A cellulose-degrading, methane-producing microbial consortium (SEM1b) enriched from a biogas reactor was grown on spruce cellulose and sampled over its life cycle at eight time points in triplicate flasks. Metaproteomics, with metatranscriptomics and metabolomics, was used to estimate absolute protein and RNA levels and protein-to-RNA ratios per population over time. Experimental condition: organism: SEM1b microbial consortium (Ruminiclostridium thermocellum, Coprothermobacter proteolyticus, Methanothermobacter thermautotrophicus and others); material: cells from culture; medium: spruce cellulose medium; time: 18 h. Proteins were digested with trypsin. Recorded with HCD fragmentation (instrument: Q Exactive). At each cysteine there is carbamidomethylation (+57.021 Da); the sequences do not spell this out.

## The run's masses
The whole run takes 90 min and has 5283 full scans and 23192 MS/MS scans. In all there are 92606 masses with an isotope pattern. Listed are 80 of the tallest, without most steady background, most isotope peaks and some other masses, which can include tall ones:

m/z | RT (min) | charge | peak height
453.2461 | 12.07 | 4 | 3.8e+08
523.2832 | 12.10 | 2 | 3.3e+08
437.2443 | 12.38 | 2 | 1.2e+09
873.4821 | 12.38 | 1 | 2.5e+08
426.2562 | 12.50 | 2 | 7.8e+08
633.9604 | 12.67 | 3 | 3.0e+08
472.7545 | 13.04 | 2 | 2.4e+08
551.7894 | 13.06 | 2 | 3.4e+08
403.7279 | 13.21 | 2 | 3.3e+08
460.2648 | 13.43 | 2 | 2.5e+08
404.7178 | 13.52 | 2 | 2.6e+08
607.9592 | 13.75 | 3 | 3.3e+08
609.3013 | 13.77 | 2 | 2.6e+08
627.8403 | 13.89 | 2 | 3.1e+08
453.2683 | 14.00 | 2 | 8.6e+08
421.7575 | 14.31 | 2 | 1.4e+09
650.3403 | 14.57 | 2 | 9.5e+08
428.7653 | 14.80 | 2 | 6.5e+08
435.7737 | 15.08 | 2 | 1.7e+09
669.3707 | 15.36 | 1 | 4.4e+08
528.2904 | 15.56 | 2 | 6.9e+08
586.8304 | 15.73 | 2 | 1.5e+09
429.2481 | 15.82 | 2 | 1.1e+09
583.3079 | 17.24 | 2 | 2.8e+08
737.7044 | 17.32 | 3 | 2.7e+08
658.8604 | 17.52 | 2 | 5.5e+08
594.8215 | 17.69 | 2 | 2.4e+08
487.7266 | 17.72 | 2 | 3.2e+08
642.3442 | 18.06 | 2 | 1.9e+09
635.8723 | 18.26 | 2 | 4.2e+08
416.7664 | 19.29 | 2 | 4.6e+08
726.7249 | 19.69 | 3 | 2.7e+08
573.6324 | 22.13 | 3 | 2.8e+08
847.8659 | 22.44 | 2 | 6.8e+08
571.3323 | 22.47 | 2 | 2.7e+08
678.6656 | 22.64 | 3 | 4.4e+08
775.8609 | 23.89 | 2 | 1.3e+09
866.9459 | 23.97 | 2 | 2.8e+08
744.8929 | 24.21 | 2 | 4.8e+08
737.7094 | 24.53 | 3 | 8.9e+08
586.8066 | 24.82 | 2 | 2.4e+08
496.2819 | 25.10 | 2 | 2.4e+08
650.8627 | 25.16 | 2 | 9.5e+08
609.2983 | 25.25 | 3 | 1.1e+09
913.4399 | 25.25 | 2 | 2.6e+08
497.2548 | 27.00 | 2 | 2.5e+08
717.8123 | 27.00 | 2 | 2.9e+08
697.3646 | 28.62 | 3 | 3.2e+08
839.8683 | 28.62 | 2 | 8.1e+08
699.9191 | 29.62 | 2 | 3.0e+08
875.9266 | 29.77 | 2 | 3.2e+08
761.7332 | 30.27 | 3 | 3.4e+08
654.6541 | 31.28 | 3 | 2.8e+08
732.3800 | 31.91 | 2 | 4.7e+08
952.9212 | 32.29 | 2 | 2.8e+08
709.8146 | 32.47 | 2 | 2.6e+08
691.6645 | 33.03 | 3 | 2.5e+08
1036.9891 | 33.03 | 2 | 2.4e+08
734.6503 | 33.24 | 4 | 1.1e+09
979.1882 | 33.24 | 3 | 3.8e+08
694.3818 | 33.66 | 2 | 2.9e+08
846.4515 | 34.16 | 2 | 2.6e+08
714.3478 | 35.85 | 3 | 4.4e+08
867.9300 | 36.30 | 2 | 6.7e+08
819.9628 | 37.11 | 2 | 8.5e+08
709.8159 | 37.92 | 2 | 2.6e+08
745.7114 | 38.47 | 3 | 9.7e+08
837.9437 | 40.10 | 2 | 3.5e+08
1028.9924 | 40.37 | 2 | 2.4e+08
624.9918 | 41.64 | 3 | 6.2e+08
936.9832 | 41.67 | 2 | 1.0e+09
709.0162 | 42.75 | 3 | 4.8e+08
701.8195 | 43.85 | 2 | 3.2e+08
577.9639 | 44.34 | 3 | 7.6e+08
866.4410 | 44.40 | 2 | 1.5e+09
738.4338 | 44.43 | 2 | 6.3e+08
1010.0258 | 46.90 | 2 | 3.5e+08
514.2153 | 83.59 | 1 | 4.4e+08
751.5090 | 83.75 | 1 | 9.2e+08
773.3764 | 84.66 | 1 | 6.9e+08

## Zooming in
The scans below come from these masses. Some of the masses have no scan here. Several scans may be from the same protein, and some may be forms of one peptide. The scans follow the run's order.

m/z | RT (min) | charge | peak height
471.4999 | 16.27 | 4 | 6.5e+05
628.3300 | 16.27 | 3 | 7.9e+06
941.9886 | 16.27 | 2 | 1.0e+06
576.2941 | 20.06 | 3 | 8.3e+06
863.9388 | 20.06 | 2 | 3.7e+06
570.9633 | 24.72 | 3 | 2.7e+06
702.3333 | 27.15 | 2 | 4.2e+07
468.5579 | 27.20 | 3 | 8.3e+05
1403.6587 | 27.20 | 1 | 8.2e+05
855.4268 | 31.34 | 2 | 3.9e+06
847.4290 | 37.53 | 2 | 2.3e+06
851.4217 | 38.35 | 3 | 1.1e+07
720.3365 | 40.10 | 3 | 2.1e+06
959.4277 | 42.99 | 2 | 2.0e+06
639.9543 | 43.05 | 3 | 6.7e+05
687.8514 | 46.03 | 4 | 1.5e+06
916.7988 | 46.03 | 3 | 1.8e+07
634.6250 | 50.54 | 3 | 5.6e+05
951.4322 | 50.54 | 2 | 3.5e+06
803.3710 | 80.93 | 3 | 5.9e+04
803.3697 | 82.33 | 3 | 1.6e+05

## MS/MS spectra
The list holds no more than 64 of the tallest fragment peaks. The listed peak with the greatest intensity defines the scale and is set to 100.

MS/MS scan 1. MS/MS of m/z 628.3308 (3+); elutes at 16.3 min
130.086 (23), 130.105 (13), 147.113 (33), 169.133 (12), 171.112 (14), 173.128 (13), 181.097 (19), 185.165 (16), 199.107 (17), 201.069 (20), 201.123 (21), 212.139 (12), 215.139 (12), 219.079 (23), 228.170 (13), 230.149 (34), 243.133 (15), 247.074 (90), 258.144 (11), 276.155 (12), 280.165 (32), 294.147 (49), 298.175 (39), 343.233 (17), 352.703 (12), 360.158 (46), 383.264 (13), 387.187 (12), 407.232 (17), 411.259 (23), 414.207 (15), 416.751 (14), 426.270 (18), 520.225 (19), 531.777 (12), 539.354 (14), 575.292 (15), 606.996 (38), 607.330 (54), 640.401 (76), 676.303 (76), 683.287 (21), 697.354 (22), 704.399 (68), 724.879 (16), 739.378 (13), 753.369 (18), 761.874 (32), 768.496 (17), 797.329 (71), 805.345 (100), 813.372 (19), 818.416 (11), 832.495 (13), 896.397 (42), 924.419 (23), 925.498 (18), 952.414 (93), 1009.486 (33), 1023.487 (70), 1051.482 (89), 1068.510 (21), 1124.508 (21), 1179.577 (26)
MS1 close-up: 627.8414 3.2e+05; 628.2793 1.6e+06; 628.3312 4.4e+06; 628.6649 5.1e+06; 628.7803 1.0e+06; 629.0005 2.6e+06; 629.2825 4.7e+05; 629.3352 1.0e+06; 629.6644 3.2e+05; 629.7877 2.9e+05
Likeliest peptide: RQEFDEFVKPTVIM(+15.99)K (prob. 99%)
Protein: 2,3-bisphosphoglycerate-independent phosphoglycerate mutase (gpmI, A3DBQ2, Acetivibrio thermocellus)
Peak labels: y1 at 147.113 | y2 at 294.147 | y3 at 407.232 | y6 at 704.399 | y6^2 at 352.703 | y7 at 832.495 | y7^2 at 416.751 | b3 at 414.207 | b5 at 676.303 | b6 at 805.345 | b7 at 952.414 | b8 at 1051.482 | b9 at 1179.577 | y1-17 at 130.086 | y2-64 at 230.149 | y3-64 at 343.233 | y6-64 at 640.401 | y7-64 at 768.496 | a7 at 924.419 | a8 at 1023.487 | precursor-64^3 at 606.996 | int(PTV-18) at 280.165 | int(PTV) at 298.175 | int(PTVI) at 411.259 | int(VKPT) at 426.270 | precursor-64^3+i at 607.330
Probable second peptide in the scan: MDLVNYDEEK/2 at m/z 628.28, with b2 at 247.074 | y2 at 276.155 | b3 at 360.158 | y4 at 520.225 | y5 at 683.287 | y6 at 797.329 | y7 at 896.397 | y8 at 1009.486 | y9 at 1124.508

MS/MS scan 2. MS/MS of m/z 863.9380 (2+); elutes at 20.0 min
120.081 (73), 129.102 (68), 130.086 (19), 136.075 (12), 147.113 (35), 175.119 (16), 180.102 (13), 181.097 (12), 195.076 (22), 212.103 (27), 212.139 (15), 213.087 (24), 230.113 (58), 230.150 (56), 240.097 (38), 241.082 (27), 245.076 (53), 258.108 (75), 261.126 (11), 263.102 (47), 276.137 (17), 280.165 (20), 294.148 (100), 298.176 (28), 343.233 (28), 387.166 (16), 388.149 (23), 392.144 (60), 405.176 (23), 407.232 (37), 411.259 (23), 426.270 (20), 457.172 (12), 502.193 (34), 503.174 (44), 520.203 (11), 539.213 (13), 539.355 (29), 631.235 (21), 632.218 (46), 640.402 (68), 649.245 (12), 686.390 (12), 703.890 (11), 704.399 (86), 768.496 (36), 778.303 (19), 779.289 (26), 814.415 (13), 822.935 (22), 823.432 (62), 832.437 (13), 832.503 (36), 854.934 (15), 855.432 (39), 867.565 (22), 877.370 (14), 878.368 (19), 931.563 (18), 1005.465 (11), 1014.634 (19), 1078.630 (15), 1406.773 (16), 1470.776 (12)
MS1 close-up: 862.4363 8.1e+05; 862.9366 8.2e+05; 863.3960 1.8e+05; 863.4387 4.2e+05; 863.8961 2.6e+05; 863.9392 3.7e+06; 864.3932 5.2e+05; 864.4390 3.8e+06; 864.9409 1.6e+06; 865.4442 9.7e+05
Relative to scan 1, the neutral mass is about 156.11 Da lighter. The peaks in common include that scan's y1, y2, y3 and y6. Moved by the same mass: scan 1's b5 to 520.203 (b4 here), b6 to 649.245 (b5 here).
Likeliest peptide: QEFDEFVKPTVIM(+15.99)K (prob. 99%)
Protein: 2,3-bisphosphoglycerate-independent phosphoglycerate mutase (gpmI, A3DBQ2, Acetivibrio thermocellus)
Peak labels: y1 at 147.113 | y2 at 294.148 | y3 at 407.232 | y6 at 704.399 | y8 at 931.563 | y9 at 1078.630 | b2 at 258.108 | b3 at 405.176 | b4 at 520.203 | b5 at 649.245 | y1-18 at 129.102 | y1-17 at 130.086 | y2-64 at 230.150 | y2-18 at 276.137 | y3-64 at 343.233 | y6-64 at 640.402 | y6-18 at 686.390 | y7-64 at 768.496 | y8-64 at 867.565 | y9-64 at 1014.634 | b2-18 at 240.097 | b2-17 at 241.082 | b3-18 at 387.166 | b3-17 at 388.149 | b4-18 at 502.193 | b4-17 at 503.174 | b5-18 at 631.235 | b5-17 at 632.218 | b6-18 at 778.303 | b6-17 at 779.289 | b7-18 at 877.370 | b8-18 at 1005.465 | a2 at 230.113 | precursor-18^2 at 854.934 | precursor-17^2 at 855.432 | int(DE) at 245.076 | int(IM(+15.99)) at 261.126 | int(FD) at 263.102 | int(PTV-18) at 280.165 | int(PTV) at 298.176 | int(EFD) at 392.144 | int(PTVI) at 411.259 | int(VKPT) at 426.270 | int(FDEF) at 539.213 | imm(F) at 120.081

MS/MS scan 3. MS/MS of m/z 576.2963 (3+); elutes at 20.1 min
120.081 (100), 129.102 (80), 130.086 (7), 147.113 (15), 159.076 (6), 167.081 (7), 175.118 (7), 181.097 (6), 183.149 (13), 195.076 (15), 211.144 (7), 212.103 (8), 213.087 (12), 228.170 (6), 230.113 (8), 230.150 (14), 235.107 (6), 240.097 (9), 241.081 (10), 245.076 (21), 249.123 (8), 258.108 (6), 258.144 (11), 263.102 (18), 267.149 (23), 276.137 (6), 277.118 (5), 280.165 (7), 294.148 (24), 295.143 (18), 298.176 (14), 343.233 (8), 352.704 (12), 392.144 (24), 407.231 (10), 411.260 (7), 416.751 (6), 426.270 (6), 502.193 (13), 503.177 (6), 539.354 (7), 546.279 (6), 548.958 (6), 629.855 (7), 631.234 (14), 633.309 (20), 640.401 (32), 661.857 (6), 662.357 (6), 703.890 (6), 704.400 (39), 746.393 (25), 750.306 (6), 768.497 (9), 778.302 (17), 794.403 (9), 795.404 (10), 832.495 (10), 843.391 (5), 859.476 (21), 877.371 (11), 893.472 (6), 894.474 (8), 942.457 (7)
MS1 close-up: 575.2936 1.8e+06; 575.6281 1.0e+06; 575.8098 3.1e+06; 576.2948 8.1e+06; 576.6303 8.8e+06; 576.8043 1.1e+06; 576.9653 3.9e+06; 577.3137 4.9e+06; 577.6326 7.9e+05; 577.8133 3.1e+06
The same neutral mass as scan 2, at another charge and at about the same time. Recurring here: that scan's b2, y1, y2, y3 and y6.
Likeliest peptide: QEFDEFVKPTVIM(+15.99)K (prob. 99%)
Protein: 2,3-bisphosphoglycerate-independent phosphoglycerate mutase (gpmI, A3DBQ2, Acetivibrio thermocellus)
Peak labels: y1 at 147.113 | y2 at 294.148 | y3 at 407.231 | y6 at 704.400 | y6^2 at 352.704 | y7 at 832.495 | y7^2 at 416.751 | y11^2 at 661.857 | b2 at 258.108 | y1-18 at 129.102 | y1-17 at 130.086 | y2-64 at 230.150 | y2-18 at 276.137 | y2-17 at 277.118 | y3-64 at 343.233 | y6-64 at 640.401 | y7-64 at 768.497 | y11-64^2 at 629.855 | b2-18 at 240.097 | b2-17 at 241.081 | b4-18 at 502.193 | b4-17 at 503.177 | b5-18 at 631.234 | b6-18 at 778.302 | b7-18 at 877.371 | a2 at 230.113 | int(PTV-18) at 280.165 | int(PTV) at 298.176 | int(EFD) at 392.144 | int(PTVI) at 411.260 | int(VKPT) at 426.270 | imm(F) at 120.081 | y11^2+i at 662.357

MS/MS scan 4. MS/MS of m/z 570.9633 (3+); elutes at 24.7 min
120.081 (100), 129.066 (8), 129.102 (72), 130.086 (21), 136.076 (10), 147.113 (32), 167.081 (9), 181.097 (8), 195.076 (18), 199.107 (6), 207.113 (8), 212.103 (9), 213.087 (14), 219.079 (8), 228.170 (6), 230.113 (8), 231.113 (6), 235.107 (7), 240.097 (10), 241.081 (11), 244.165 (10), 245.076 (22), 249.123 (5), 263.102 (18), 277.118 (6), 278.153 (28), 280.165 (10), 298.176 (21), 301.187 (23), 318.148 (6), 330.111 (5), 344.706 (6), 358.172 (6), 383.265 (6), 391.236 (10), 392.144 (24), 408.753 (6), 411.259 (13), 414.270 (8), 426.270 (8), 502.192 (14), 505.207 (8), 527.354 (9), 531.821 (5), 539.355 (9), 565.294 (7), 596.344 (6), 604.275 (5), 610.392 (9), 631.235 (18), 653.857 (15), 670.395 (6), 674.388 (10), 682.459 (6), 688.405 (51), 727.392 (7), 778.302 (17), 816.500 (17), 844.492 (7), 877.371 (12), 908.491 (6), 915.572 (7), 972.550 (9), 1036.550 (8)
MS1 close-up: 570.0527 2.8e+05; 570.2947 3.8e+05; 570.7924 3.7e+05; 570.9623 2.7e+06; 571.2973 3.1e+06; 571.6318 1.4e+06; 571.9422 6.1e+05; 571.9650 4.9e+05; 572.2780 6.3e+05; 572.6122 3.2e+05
Compared with scan 2, this peptide measures about 15.99 Da lighter. Shared peaks include that scan's y1. Moved by the same mass: that scan's y2 to 278.153, y3 to 391.236, y6 to 688.405, y8 to 915.572.
Likeliest peptide: QEFDEFVKPTVIMK (prob. 99%)
Protein: 2,3-bisphosphoglycerate-independent phosphoglycerate mutase (gpmI, A3DBQ2, Acetivibrio thermocellus)
Peak labels: y1 at 147.113 | y2 at 278.153 | y3 at 391.236 | y6 at 688.405 | y6^2 at 344.706 | y7 at 816.500 | y7^2 at 408.753 | y8 at 915.572 | y9^2 at 531.821 | y10^2 at 596.344 | y11^2 at 653.857 | y12^2 at 727.392 | y1-18 at 129.102 | y1-17 at 130.086 | y6-18 at 670.395 | b2-18 at 240.097 | b2-17 at 241.081 | b4-18 at 502.192 | b5-18 at 631.235 | b6-18 at 778.302 | b7-18 at 877.371 | a2 at 230.113 | int(PT-18) at 181.097 | int(PT) at 199.107 | int(VK) at 228.170 | int(FD-28) at 235.107 | int(DE) at 245.076 | int(EF-28) at 249.123 | int(FD) at 263.102 | int(EF) at 277.118 | int(PTV-18) at 280.165 | int(PTV) at 298.176 | int(EFD) at 392.144 | int(PTVI) at 411.259 | int(VKPT) at 426.270 | imm(F) at 120.081
Probable second peptide in the scan: ASQAM(+15.99)VAGASFM(+15.99)LLGPK/3 at m/z 570.96, with y2 at 244.165 | y3 at 301.187 | b4 at 358.172 | y4 at 414.270 | b5 at 505.207 | y5 at 527.354 | b6 at 604.275 | y6 at 674.388 | y8 at 908.491 | y10 at 1036.550

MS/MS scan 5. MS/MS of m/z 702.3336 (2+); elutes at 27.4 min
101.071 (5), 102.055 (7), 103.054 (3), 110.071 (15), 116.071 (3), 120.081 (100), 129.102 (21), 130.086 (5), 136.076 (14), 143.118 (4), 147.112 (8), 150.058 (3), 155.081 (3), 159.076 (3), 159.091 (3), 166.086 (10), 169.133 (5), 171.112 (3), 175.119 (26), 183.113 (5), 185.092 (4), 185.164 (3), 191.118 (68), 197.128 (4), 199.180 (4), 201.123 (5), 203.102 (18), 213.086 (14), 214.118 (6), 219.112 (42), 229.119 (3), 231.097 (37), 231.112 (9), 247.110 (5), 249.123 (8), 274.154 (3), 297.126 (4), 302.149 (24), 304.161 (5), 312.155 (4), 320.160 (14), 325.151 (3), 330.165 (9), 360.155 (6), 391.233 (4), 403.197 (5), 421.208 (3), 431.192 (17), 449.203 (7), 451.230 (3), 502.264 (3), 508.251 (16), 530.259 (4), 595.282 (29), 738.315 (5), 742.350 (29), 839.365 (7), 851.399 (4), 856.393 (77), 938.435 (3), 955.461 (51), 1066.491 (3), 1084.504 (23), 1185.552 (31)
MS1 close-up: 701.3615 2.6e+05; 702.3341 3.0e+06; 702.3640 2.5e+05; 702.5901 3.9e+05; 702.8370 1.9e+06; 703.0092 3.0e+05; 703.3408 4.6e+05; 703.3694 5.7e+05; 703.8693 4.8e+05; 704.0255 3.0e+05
Likeliest peptide: AFTEVNFSGFER (prob. 99%)
Protein: 2,3-bisphosphoglycerate-independent phosphoglycerate mutase (gpmI, A3DBQ2, Acetivibrio thermocellus)
Peak labels: y1 at 175.119 | y2 at 304.161 | y3 at 451.230 | y4 at 508.251 | y5 at 595.282 | y6 at 742.350 | y7 at 856.393 | y8 at 955.461 | y9 at 1084.504 | y10 at 1185.552 | b2 at 219.112 | b3 at 320.160 | b4 at 449.203 | y7-17 at 839.365 | y8-17 at 938.435 | y9-18 at 1066.491 | b3-18 at 302.149 | b4-18 at 431.192 | b5-18 at 530.259 | a2 at 191.118 | a4 at 421.208 | int(EV-28) at 201.123 | int(TE-28) at 203.102 | int(TE-18) at 213.086 | int(VN) at 214.118 | int(EV) at 229.119 | int(TE) at 231.097 | int(FT-18) at 231.112 | int(FT) at 249.123 | int(TEV-18) at 312.155 | int(TEV) at 330.165 | imm(E) at 102.055 | imm(F) at 120.081

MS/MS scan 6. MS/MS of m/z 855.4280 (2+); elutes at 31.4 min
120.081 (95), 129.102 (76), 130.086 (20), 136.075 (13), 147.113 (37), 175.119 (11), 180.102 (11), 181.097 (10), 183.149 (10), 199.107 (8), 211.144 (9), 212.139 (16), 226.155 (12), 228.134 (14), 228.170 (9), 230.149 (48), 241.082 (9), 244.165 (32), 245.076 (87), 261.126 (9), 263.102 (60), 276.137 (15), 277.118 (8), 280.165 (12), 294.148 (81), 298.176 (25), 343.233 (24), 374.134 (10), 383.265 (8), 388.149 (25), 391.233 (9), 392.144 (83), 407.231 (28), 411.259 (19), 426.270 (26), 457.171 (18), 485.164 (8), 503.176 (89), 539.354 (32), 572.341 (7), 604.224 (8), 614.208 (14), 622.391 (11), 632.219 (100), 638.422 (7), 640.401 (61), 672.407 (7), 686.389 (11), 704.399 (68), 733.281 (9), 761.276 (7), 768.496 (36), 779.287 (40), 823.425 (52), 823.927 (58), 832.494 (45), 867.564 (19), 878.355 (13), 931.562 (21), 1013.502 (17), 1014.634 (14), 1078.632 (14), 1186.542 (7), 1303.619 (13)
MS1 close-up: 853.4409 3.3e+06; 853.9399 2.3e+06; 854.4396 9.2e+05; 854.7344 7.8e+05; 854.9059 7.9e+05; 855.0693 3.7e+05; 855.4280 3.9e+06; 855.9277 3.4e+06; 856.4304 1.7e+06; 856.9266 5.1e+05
Relative to scan 2, the neutral mass is about 17.02 Da lighter. Recurring here: scan 2's y1, y2, y3, y6, y8 and y9. Moved by the same mass: that scan's b2 to 241.082, b3 to 388.149, b4 to 503.176, b5 to 632.219.
Likeliest peptide: (-17.03)-QEFDEFVKPTVIM(+15.99)K (prob. 99%)
Protein: 2,3-bisphosphoglycerate-independent phosphoglycerate mutase (gpmI, A3DBQ2, Acetivibrio thermocellus)
Peak labels: y1 at 147.113 | y2 at 294.148 | y3 at 407.231 | y6 at 704.399 | y7 at 832.494 | y8 at 931.562 | y9 at 1078.632 | b2 at 241.082 | b3 at 388.149 | b4 at 503.176 | b5 at 632.219 | b6 at 779.287 | b7 at 878.355 | b11 at 1303.619 | y1-18 at 129.102 | y1-17 at 130.086 | y2-64 at 230.149 | y2-18 at 276.137 | y2-17 at 277.118 | y3-64 at 343.233 | y6-64 at 640.401 | y6-18 at 686.389 | y7-64 at 768.496 | y8-64 at 867.564 | y9-64 at 1014.634 | b4-18 at 485.164 | b5-18 at 614.208 | b6-18 at 761.276 | b10-18 at 1186.542 | a5 at 604.224 | precursor-64^2 at 823.425 | int(PT-18) at 181.097 | int(PT) at 199.107 | int(KP) at 226.155 | int(VK) at 228.170 | int(DE) at 245.076 | int(IM(+15.99)) at 261.126 | int(FD) at 263.102 | int(PTV-18) at 280.165 | int(PTV) at 298.176 | int(EFD-18) at 374.134 | int(EFD) at 392.144 | int(PTVI) at 411.259 | int(VKPT) at 426.270 | imm(F) at 120.081 | precursor-64^2+i at 823.927

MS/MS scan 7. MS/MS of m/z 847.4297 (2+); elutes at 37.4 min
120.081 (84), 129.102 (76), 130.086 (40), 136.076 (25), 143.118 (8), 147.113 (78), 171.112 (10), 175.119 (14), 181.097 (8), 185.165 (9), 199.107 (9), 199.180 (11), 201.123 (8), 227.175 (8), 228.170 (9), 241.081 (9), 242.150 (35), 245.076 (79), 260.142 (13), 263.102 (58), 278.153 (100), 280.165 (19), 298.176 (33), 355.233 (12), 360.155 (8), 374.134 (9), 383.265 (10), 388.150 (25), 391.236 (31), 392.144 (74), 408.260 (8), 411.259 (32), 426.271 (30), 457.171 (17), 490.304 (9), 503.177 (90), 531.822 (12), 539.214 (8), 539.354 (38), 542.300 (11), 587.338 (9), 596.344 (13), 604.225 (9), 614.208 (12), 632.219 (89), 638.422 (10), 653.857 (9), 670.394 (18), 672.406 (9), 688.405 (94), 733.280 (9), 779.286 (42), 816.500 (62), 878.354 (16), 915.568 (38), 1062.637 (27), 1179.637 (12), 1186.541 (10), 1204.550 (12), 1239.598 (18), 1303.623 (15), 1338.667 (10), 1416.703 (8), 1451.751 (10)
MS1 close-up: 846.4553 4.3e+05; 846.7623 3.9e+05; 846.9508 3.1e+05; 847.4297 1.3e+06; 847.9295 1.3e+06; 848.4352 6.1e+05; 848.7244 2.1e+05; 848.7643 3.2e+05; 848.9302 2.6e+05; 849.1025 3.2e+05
Compared with scan 6, this peptide measures about 16.00 Da lighter. Shared peaks include that scan's b2, b3, b4, b5, b6, b7, b11 and y1. Shifted by that mass: that scan's y2 to 278.153, y3 to 391.236, y6 to 688.405, y7 to 816.500, y8 to 915.568.
Likeliest peptide: (-17.03)-QEFDEFVKPTVIMK (prob. 99%)
Protein: 2,3-bisphosphoglycerate-independent phosphoglycerate mutase (gpmI, A3DBQ2, Acetivibrio thermocellus)
Peak labels: y1 at 147.113 | y2 at 278.153 | y3 at 391.236 | y4 at 490.304 | y6 at 688.405 | y7 at 816.500 | y8 at 915.568 | y9 at 1062.637 | y9^2 at 531.822 | y10^2 at 596.344 | y11^2 at 653.857 | b2 at 241.081 | b3 at 388.150 | b4 at 503.177 | b5 at 632.219 | b6 at 779.286 | b7 at 878.354 | b10 at 1204.550 | b11 at 1303.623 | b12 at 1416.703 | y1-18 at 129.102 | y1-17 at 130.086 | y2-18 at 260.142 | y6-18 at 670.394 | y10-18^2 at 587.338 | b5-18 at 614.208 | b10-18 at 1186.541 | a3 at 360.155 | a5 at 604.225 | int(PT-28) at 171.112 | int(PT-18) at 181.097 | int(PT) at 199.107 | int(TV) at 201.123 | int(VK) at 228.170 | int(DE) at 245.076 | int(FD) at 263.102 | int(PTV-18) at 280.165 | int(PTV) at 298.176 | int(EFD-18) at 374.134 | int(EFD) at 392.144 | int(PTVI) at 411.259 | int(VKPT) at 426.271 | int(FDEF) at 539.214 | int(PTVIM) at 542.300 | imm(F) at 120.081

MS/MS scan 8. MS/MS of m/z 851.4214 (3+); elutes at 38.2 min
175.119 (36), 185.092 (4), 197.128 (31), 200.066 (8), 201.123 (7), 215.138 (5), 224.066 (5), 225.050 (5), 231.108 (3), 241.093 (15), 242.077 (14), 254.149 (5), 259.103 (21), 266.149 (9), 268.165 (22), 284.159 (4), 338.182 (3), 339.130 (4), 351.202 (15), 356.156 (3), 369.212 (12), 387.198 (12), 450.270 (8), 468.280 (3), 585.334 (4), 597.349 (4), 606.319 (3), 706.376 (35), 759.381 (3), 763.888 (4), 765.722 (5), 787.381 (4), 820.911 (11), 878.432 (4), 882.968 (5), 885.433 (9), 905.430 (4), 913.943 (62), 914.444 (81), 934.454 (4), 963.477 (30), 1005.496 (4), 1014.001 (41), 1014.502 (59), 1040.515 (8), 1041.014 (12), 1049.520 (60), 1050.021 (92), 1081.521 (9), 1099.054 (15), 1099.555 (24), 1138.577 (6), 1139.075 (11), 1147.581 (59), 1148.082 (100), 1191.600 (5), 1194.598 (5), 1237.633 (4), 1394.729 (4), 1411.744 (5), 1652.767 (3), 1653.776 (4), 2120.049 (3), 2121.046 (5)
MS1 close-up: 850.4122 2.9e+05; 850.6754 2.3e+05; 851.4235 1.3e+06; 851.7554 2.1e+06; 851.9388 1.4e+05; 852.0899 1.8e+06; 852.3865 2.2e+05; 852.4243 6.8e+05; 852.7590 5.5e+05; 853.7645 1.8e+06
Likeliest peptide: NGSPVATVGENDSIIFFNFRPDR (prob. 99%)
Protein: 2,3-bisphosphoglycerate-independent phosphoglycerate mutase (gpmI, A3DBQ2, Acetivibrio thermocellus)
Peak labels: y1 at 175.119 | y3 at 387.198 | y9^2 at 606.319 | y11 at 1411.744 | y11^2 at 706.376 | y12^2 at 763.888 | y13^2 at 820.911 | y14^2 at 885.433 | y15^2 at 913.943 | y16^2 at 963.477 | y17^2 at 1014.001 | y18^2 at 1049.520 | y19^2 at 1099.054 | y20^2 at 1147.581 | b3 at 259.103 | b4 at 356.156 | y6-17 at 787.381 | y7-17 at 934.454 | y8-17 at 1081.521 | y9-17 at 1194.598 | y11-17 at 1394.729 | y15-17^2 at 905.430 | y17-17^2 at 1005.496 | y18-18^2 at 1040.515 | y18-17^2 at 1041.014 | y20-18^2 at 1138.577 | y20-17^2 at 1139.075 | b3-18 at 241.093 | b3-17 at 242.077 | b4-17 at 339.130 | a3 at 231.108 | int(SP) at 185.092 | int(PV) at 197.128 | int(TV) at 201.123 | int(SPV-18) at 266.149 | int(PVA) at 268.165 | int(SPV) at 284.159 | int(PVAT) at 369.212 | int(PVATV) at 468.280 | y15^2+i at 914.444 | y17^2+i at 1014.502 | y18^2+i at 1050.021 | y19^2+i at 1099.555 | y20^2+i at 1148.082

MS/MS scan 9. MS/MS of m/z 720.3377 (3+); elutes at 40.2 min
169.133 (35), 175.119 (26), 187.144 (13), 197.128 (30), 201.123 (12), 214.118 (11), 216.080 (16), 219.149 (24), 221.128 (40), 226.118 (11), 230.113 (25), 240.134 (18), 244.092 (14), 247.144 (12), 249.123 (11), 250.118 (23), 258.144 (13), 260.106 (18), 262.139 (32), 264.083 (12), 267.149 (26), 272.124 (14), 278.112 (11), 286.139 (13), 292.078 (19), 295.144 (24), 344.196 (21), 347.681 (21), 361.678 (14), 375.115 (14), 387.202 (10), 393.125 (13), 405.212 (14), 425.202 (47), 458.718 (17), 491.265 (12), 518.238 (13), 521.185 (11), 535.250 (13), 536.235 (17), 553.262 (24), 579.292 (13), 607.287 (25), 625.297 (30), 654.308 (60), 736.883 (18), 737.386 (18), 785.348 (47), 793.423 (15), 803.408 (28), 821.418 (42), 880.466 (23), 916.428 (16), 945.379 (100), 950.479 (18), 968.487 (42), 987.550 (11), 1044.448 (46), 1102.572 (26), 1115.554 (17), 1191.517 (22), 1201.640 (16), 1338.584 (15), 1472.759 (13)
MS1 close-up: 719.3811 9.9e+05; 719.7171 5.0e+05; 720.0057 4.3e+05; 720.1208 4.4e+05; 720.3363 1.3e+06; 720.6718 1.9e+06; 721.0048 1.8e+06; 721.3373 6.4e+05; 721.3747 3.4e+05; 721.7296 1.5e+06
Likeliest peptide: EKGYFPVFFVCMTQYDK (prob. 99%)
Protein: 2,3-bisphosphoglycerate-independent phosphoglycerate mutase (gpmI, A3DBQ2, Acetivibrio thermocellus)
Peak labels: y2 at 262.139 | y3 at 425.202 | y4 at 553.262 | y5 at 654.308 | y6 at 785.348 | y7 at 945.379 | y8 at 1044.448 | y9 at 1191.517 | y10 at 1338.584 | b2 at 258.144 | b5 at 625.297 | b6^2 at 361.678 | b7 at 821.418 | b8 at 968.487 | b9 at 1115.554 | y4-18 at 535.250 | y4-17 at 536.235 | b2-18 at 240.134 | b5-18 at 607.287 | b7-18 at 803.408 | b8-18 at 950.479 | a7 at 793.423 | int(PV-28) at 169.133 | int(PV) at 197.128 | int(VF-28) at 219.149 | int(TQ) at 230.113 | int(VF) at 247.144 | int(VC) at 260.106 | int(CM-28) at 264.083 | int(FF-28) at 267.149 | int(CM) at 292.078 | int(FF) at 295.144 | int(FPV) at 344.196 | int(CMT-18) at 375.115 | int(CMT) at 393.125 | int(FPVF) at 491.265 | int(CMTQ) at 521.185

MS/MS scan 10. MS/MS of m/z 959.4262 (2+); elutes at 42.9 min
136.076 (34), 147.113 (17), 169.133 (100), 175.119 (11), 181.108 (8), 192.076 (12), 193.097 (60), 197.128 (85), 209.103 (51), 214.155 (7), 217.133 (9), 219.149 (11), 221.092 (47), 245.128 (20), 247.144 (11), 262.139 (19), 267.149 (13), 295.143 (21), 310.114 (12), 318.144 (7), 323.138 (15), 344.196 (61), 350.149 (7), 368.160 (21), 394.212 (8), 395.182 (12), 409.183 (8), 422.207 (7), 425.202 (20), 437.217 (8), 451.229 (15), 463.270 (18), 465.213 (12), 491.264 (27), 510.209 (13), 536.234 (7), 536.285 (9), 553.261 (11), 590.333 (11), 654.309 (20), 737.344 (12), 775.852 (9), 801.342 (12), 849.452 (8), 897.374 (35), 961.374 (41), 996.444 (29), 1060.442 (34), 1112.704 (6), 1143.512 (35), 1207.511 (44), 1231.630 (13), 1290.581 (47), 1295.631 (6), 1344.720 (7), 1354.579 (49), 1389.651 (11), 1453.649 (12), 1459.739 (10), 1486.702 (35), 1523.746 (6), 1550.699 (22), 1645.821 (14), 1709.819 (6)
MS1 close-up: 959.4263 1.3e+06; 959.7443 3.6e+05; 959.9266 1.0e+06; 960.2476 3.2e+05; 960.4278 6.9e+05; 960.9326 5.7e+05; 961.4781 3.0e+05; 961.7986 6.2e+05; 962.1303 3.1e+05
Relative to scan 9, the neutral mass is about 241.15 Da lighter. Shared peaks include that scan's y2, y3, y4 and y5.
Likeliest peptide: GYFPVFFVCM(+15.99)TQYDK (prob. 90%)
Protein: 2,3-bisphosphoglycerate-independent phosphoglycerate mutase (gpmI, A3DBQ2, Acetivibrio thermocellus)
Peak labels: y1 at 147.113 | y2 at 262.139 | y3 at 425.202 | y4 at 553.261 | y5 at 654.309 | y6 at 801.342 | y7 at 961.374 | y8 at 1060.442 | y9 at 1207.511 | y10 at 1354.579 | y11 at 1453.649 | y12 at 1550.699 | y12^2 at 775.852 | b2 at 221.092 | b3 at 368.160 | b4 at 465.213 | y4-17 at 536.234 | y6-64 at 737.344 | y7-64 at 897.374 | y8-64 at 996.444 | y9-64 at 1143.512 | y10-64 at 1290.581 | y11-64 at 1389.651 | y12-64 at 1486.702 | b3-18 at 350.149 | a2 at 193.097 | a4 at 437.217 | int(FPV) at 344.196 | int(VFF) at 394.212 | int(FPVF) at 491.264 | int(PVFFV) at 590.333 | imm(Y) at 136.076

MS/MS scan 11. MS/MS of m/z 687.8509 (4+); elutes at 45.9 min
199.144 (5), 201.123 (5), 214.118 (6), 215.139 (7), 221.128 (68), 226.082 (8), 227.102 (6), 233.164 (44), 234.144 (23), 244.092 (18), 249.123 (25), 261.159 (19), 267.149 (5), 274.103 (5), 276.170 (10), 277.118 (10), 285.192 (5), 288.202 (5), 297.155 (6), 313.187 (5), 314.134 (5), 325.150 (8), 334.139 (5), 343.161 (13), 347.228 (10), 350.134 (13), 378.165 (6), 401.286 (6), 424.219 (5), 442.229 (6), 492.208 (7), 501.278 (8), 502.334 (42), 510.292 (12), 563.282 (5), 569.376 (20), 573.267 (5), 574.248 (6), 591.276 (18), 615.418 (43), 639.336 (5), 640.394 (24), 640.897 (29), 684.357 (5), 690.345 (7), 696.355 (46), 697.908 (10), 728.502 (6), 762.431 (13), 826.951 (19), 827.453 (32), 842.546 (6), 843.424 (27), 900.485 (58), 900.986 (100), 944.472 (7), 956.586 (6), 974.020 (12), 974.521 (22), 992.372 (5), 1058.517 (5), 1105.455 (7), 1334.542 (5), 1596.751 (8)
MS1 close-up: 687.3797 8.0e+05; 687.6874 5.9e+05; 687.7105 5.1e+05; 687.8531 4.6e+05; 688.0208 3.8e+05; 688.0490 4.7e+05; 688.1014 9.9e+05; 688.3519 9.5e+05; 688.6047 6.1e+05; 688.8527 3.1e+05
Likeliest peptide: TFENVVVAFKPESLENTFGEYISK (prob. 99%)
Protein: 2,3-bisphosphoglycerate-independent phosphoglycerate mutase (gpmI, A3DBQ2, Acetivibrio thermocellus)
Peak labels: y2 at 234.144 | y3 at 347.228 | y4 at 510.292 | y5 at 639.336 | y6 at 696.355 | y7 at 843.424 | y8 at 944.472 | y9 at 1058.517 | b2 at 249.123 | b3 at 378.165 | b4 at 492.208 | b5 at 591.276 | b6 at 690.345 | y14-17 at 1596.751 | b5-18 at 573.267 | b5-17 at 574.248 | a2 at 221.128 | a5 at 563.282 | int(NVV) at 313.187 | int(PES) at 314.134 | int(ENV-18) at 325.150 | int(FGE) at 334.139 | int(ENV) at 343.161 | int(GEY) at 350.134 | int(ENVV) at 442.229

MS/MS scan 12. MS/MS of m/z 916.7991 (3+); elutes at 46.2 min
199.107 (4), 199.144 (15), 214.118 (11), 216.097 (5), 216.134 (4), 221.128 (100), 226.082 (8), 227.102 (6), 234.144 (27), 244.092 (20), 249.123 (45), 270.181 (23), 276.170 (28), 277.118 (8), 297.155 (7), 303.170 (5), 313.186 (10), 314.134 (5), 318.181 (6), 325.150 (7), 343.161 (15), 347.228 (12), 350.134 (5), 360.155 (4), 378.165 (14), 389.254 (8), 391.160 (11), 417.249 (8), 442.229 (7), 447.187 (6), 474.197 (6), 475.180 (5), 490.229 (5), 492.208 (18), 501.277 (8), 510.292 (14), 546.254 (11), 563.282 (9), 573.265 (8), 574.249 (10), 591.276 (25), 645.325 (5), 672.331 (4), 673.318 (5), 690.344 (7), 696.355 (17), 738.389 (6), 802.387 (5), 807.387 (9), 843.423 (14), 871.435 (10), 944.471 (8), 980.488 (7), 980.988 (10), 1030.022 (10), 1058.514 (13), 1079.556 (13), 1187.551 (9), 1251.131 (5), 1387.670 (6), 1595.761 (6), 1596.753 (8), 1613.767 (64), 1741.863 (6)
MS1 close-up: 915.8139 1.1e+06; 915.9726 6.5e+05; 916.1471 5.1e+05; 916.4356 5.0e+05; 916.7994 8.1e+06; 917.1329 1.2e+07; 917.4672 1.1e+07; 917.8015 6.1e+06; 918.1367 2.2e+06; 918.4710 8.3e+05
Same neutral mass as scan 11, in a different charge state and at about the same time. The peaks in common include that scan's b6, y2, y3, y4, y6, y7, y8 and y9.
Likeliest peptide: TFENVVVAFKPESLENTFGEYISK (prob. 99%)
Protein: 2,3-bisphosphoglycerate-independent phosphoglycerate mutase (gpmI, A3DBQ2, Acetivibrio thermocellus)
Peak labels: y2 at 234.144 | y3 at 347.228 | y4 at 510.292 | y6 at 696.355 | y7 at 843.423 | y8 at 944.471 | y9 at 1058.514 | y10 at 1187.551 | y12 at 1387.670 | y14 at 1613.767 | y14^2 at 807.387 | y15 at 1741.863 | y15^2 at 871.435 | y17^2 at 980.488 | y18^2 at 1030.022 | y19^2 at 1079.556 | b2 at 249.123 | b3 at 378.165 | b4 at 492.208 | b5 at 591.276 | b6 at 690.344 | y2-18 at 216.134 | y14-18 at 1595.761 | y14-17 at 1596.753 | b3-18 at 360.155 | b4-18 at 474.197 | b4-17 at 475.180 | b5-18 at 573.265 | b5-17 at 574.249 | b6-18 at 672.331 | b6-17 at 673.318 | a2 at 221.128 | a5 at 563.282 | int(PE-28) at 199.107 | int(VV) at 199.144 | int(NV) at 214.118 | int(NT) at 216.097 | int(EN-18) at 226.082 | int(PE) at 227.102 | int(EN) at 244.092 | int(VVA) at 270.181 | int(FK) at 276.170 | int(FE) at 277.118 | int(NVV) at 313.186 | int(PES) at 314.134 | int(VAF) at 318.181 | int(ENV-18) at 325.150 | int(ENV) at 343.161 | int(GEY) at 350.134 | int(FEN) at 391.160 | int(VVAF) at 417.249 | int(ENVV) at 442.229 | int(FENV) at 490.229 | y17^2+i at 980.988

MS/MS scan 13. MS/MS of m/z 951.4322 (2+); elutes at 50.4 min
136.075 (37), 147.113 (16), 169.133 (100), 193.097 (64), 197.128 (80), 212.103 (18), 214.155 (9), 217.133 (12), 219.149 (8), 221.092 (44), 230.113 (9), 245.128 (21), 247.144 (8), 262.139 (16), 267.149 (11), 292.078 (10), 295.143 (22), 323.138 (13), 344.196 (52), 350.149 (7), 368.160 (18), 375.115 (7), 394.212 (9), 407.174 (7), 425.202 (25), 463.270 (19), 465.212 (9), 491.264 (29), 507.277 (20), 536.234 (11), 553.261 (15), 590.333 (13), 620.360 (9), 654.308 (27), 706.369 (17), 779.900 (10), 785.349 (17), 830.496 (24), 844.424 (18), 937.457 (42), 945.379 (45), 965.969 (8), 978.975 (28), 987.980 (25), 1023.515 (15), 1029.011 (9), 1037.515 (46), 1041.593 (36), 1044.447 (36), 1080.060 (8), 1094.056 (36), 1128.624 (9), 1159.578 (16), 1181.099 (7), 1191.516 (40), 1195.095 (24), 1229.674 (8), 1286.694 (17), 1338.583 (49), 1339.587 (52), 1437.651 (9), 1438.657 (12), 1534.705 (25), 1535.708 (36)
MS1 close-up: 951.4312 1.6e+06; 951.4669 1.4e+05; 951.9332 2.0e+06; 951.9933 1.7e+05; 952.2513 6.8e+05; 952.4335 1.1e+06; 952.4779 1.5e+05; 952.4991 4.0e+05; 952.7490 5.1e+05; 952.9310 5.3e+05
Against scan 10, the neutral mass is about 15.99 Da lighter. Shared peaks include that scan's b2, b3, b4, y1, y2, y3, y4 and y5. Shifted by that mass: that scan's y6 to 785.349, y7 to 945.379, y8 to 1044.447, y9 to 1191.516, y10 to 1338.583.
Likeliest peptide: GYFPVFFVCMTQYDK (prob. 99%)
Protein: 2,3-bisphosphoglycerate-independent phosphoglycerate mutase (gpmI, A3DBQ2, Acetivibrio thermocellus)
Peak labels: y1 at 147.113 | y2 at 262.139 | y3 at 425.202 | y4 at 553.261 | y5 at 654.308 | y6 at 785.349 | y7 at 945.379 | y8 at 1044.447 | y9 at 1191.516 | y10 at 1338.583 | y11 at 1437.651 | y12 at 1534.705 | b2 at 221.092 | b3 at 368.160 | b4 at 465.212 | y4-17 at 536.234 | b3-18 at 350.149 | a2 at 193.097 | int(FPV) at 344.196 | int(VFF) at 394.212 | int(FVC) at 407.174 | int(FPVF) at 491.264 | int(PVFFV) at 590.333 | imm(Y) at 136.075 | y10+i at 1339.587 | y11+i at 1438.657 | y12+i at 1535.708

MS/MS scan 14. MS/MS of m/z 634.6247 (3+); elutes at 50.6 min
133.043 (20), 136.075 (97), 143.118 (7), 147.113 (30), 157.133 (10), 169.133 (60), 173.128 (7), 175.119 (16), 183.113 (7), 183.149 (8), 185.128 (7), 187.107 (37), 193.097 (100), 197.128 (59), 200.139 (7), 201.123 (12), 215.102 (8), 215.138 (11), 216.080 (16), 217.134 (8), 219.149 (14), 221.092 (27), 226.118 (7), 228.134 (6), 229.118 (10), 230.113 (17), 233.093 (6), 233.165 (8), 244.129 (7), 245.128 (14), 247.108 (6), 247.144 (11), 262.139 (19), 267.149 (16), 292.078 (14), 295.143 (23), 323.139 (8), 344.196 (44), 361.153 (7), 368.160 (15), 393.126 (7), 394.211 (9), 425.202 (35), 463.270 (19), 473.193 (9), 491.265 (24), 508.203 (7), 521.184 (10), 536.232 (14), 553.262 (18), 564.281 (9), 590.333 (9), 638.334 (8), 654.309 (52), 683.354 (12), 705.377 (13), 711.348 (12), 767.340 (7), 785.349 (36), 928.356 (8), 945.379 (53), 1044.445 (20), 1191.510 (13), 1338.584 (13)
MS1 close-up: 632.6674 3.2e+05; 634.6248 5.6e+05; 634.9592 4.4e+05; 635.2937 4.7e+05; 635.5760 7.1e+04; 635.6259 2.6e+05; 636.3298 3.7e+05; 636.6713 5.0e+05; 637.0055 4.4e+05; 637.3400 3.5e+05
Same neutral mass as scan 13, at another charge and at about the same time. The peaks in common include that scan's y3, y4, y5, y6, y7, y8, y9 and y10.
Likeliest peptide: GYFPVFFVCMTQYDK (prob. 99%)
Protein: 2,3-bisphosphoglycerate-independent phosphoglycerate mutase (gpmI, A3DBQ2, Acetivibrio thermocellus)
Peak labels: y1 at 147.113 | y2 at 262.139 | y3 at 425.202 | y4 at 553.262 | y5 at 654.309 | y6 at 785.349 | y7 at 945.379 | y7^2 at 473.193 | y8 at 1044.445 | y9 at 1191.510 | y10 at 1338.584 | b2 at 221.092 | b3 at 368.160 | b5 at 564.281 | b6 at 711.348 | y2-18 at 244.129 | y4-17 at 536.232 | y6-18 at 767.340 | y7-17 at 928.356 | a2 at 193.097 | a6 at 683.354 | int(PV-28) at 169.133 | int(PV) at 197.128 | int(FP-28) at 217.134 | int(VF-28) at 219.149 | int(TQ) at 230.113 | int(FP) at 245.128 | int(VF) at 247.144 | int(FF-28) at 267.149 | int(CM) at 292.078 | int(FF) at 295.143 | int(FPV) at 344.196 | int(MTQ) at 361.153 | int(CMT) at 393.126 | int(VFF) at 394.211 | int(FPVF) at 491.265 | int(TQYD) at 508.203 | int(CMTQ) at 521.184 | int(PVFFV) at 590.333 | imm(C(cam)) at 133.043 | imm(Y) at 136.075

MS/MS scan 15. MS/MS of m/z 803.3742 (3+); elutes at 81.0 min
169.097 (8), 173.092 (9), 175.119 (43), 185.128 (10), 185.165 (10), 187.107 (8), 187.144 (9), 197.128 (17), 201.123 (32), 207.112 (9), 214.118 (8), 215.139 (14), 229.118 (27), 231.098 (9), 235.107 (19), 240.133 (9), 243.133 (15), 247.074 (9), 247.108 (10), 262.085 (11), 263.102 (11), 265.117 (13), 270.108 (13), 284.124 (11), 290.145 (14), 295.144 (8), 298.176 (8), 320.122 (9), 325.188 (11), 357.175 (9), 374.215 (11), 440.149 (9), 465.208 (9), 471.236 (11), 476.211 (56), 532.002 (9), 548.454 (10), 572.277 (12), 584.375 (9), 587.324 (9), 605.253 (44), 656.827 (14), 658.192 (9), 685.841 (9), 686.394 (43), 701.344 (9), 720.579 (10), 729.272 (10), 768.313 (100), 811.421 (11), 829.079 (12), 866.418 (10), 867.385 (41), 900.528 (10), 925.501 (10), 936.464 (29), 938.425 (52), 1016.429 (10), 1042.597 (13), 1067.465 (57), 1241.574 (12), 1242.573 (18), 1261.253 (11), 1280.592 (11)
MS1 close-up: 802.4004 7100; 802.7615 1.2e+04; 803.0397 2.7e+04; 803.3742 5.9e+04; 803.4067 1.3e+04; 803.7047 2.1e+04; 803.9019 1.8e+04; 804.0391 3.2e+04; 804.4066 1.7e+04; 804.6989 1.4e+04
Likeliest peptide: YAHVTFFFNGGVEAVYEGEDR via the M+1 peak (prob. 95%)
Protein: 2,3-bisphosphoglycerate-independent phosphoglycerate mutase (gpmI, A3DBQ2, Acetivibrio thermocellus)
Peak labels: y1 at 175.119 | y2 at 290.145 | y4 at 476.211 | y5 at 605.253 | y6 at 768.313 | y7 at 867.385 | y8 at 938.425 | y9 at 1067.465 | y12 at 1280.592 | b2 at 235.107 | b4 at 471.236 | b5 at 572.277 | b7 at 866.418 | b11 at 1241.574 | b6-18 at 701.344 | a2 at 207.112 | int(VT) at 201.123 | int(GGV) at 214.118 | int(VE) at 229.118 | int(FF) at 295.144 | int(GVEA) at 357.175 | b11+i at 1242.573

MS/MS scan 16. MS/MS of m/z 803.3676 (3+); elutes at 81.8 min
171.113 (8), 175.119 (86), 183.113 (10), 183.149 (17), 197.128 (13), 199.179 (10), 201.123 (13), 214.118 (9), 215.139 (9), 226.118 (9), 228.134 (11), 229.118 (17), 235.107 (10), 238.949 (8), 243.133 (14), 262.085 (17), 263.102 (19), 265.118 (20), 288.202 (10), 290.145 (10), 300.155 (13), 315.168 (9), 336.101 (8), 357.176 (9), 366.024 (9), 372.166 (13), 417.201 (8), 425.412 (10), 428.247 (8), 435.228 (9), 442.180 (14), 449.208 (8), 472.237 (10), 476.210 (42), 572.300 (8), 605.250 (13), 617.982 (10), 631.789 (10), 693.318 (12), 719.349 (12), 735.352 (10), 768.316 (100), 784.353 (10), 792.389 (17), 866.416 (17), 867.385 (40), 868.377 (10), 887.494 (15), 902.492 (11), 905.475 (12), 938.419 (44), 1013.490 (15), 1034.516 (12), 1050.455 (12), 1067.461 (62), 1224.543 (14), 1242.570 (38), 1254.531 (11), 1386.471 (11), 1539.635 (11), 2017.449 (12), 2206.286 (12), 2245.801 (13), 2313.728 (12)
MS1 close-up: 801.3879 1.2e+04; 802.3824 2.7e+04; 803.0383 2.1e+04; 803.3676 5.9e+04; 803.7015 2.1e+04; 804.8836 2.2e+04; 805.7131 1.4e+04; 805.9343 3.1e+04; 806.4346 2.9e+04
Likeliest peptide: YAHVTFFFN(+0.98)GGVEAVYEGEDR (prob. 85%) or YAHVTFFFNGGVEAVYEGEDR via the M+1 peak (prob. 5%)
Deamidation and a 13C precursor both add about 1 Da.
Protein: 2,3-bisphosphoglycerate-independent phosphoglycerate mutase (gpmI, A3DBQ2, Acetivibrio thermocellus)
Peak labels under the best match: y1 at 175.119 | y2 at 290.145 | y4 at 476.210 | y5 at 605.250 | y6 at 768.316 | y7 at 867.385 | y8 at 938.419 | y9 at 1067.461 | b2 at 235.107 | b3 at 372.166 | b6 at 719.349 | b7 at 866.416 | b8 at 1013.490 | y12-18^2 at 631.789 | b11-18 at 1224.543 | int(AV) at 171.113 | int(VT-18) at 183.113 | int(VT) at 201.123 | int(GGV) at 214.118 | int(VE) at 229.118 | int(FN(+0.98)) at 263.102 | int(VEA) at 300.155 | int(GVEA) at 357.176

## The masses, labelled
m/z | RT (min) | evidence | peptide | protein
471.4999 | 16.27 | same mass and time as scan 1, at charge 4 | RQEFDEFVKPTVIM(+15.99)K | gpmI
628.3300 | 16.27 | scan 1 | RQEFDEFVKPTVIM(+15.99)K | gpmI
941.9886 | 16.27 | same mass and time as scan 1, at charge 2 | RQEFDEFVKPTVIM(+15.99)K | gpmI
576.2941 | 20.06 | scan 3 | QEFDEFVKPTVIM(+15.99)K | gpmI
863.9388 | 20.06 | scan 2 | QEFDEFVKPTVIM(+15.99)K | gpmI
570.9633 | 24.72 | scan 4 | QEFDEFVKPTVIMK | gpmI
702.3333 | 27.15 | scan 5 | AFTEVNFSGFER | gpmI
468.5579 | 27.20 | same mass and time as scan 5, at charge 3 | AFTEVNFSGFER | gpmI
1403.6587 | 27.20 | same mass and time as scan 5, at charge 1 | AFTEVNFSGFER | gpmI
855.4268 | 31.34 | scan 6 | (-17.03)-QEFDEFVKPTVIM(+15.99)K | gpmI
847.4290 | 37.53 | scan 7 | (-17.03)-QEFDEFVKPTVIMK | gpmI
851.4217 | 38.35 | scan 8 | NGSPVATVGENDSIIFFNFRPDR | gpmI
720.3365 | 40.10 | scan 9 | EKGYFPVFFVCMTQYDK | gpmI
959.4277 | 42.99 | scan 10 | GYFPVFFVCM(+15.99)TQYDK | gpmI
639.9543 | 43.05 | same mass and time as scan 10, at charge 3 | GYFPVFFVCM(+15.99)TQYDK | gpmI
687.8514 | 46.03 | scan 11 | TFENVVVAFKPESLENTFGEYISK | gpmI
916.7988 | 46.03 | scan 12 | TFENVVVAFKPESLENTFGEYISK | gpmI
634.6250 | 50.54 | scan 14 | GYFPVFFVCMTQYDK | gpmI
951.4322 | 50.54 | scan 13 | GYFPVFFVCMTQYDK | gpmI
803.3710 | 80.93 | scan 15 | YAHVTFFFNGGVEAVYEGEDR via the M+1 peak | gpmI
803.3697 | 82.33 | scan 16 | YAHVTFFFN(+0.98)GGVEAVYEGEDR | gpmI

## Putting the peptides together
- Scans 1, 2, 3, 4, 5, 6, 7, 8, 9, 10, 11, 12, 13, 14, 15 and 16: 8 peptides of 2,3-bisphosphoglycerate-independent phosphoglycerate mutase (gpmI, A3DBQ2, Acetivibrio thermocellus). These scans cover residues 226-263, 270-322 and 336-356 of its 511 residues.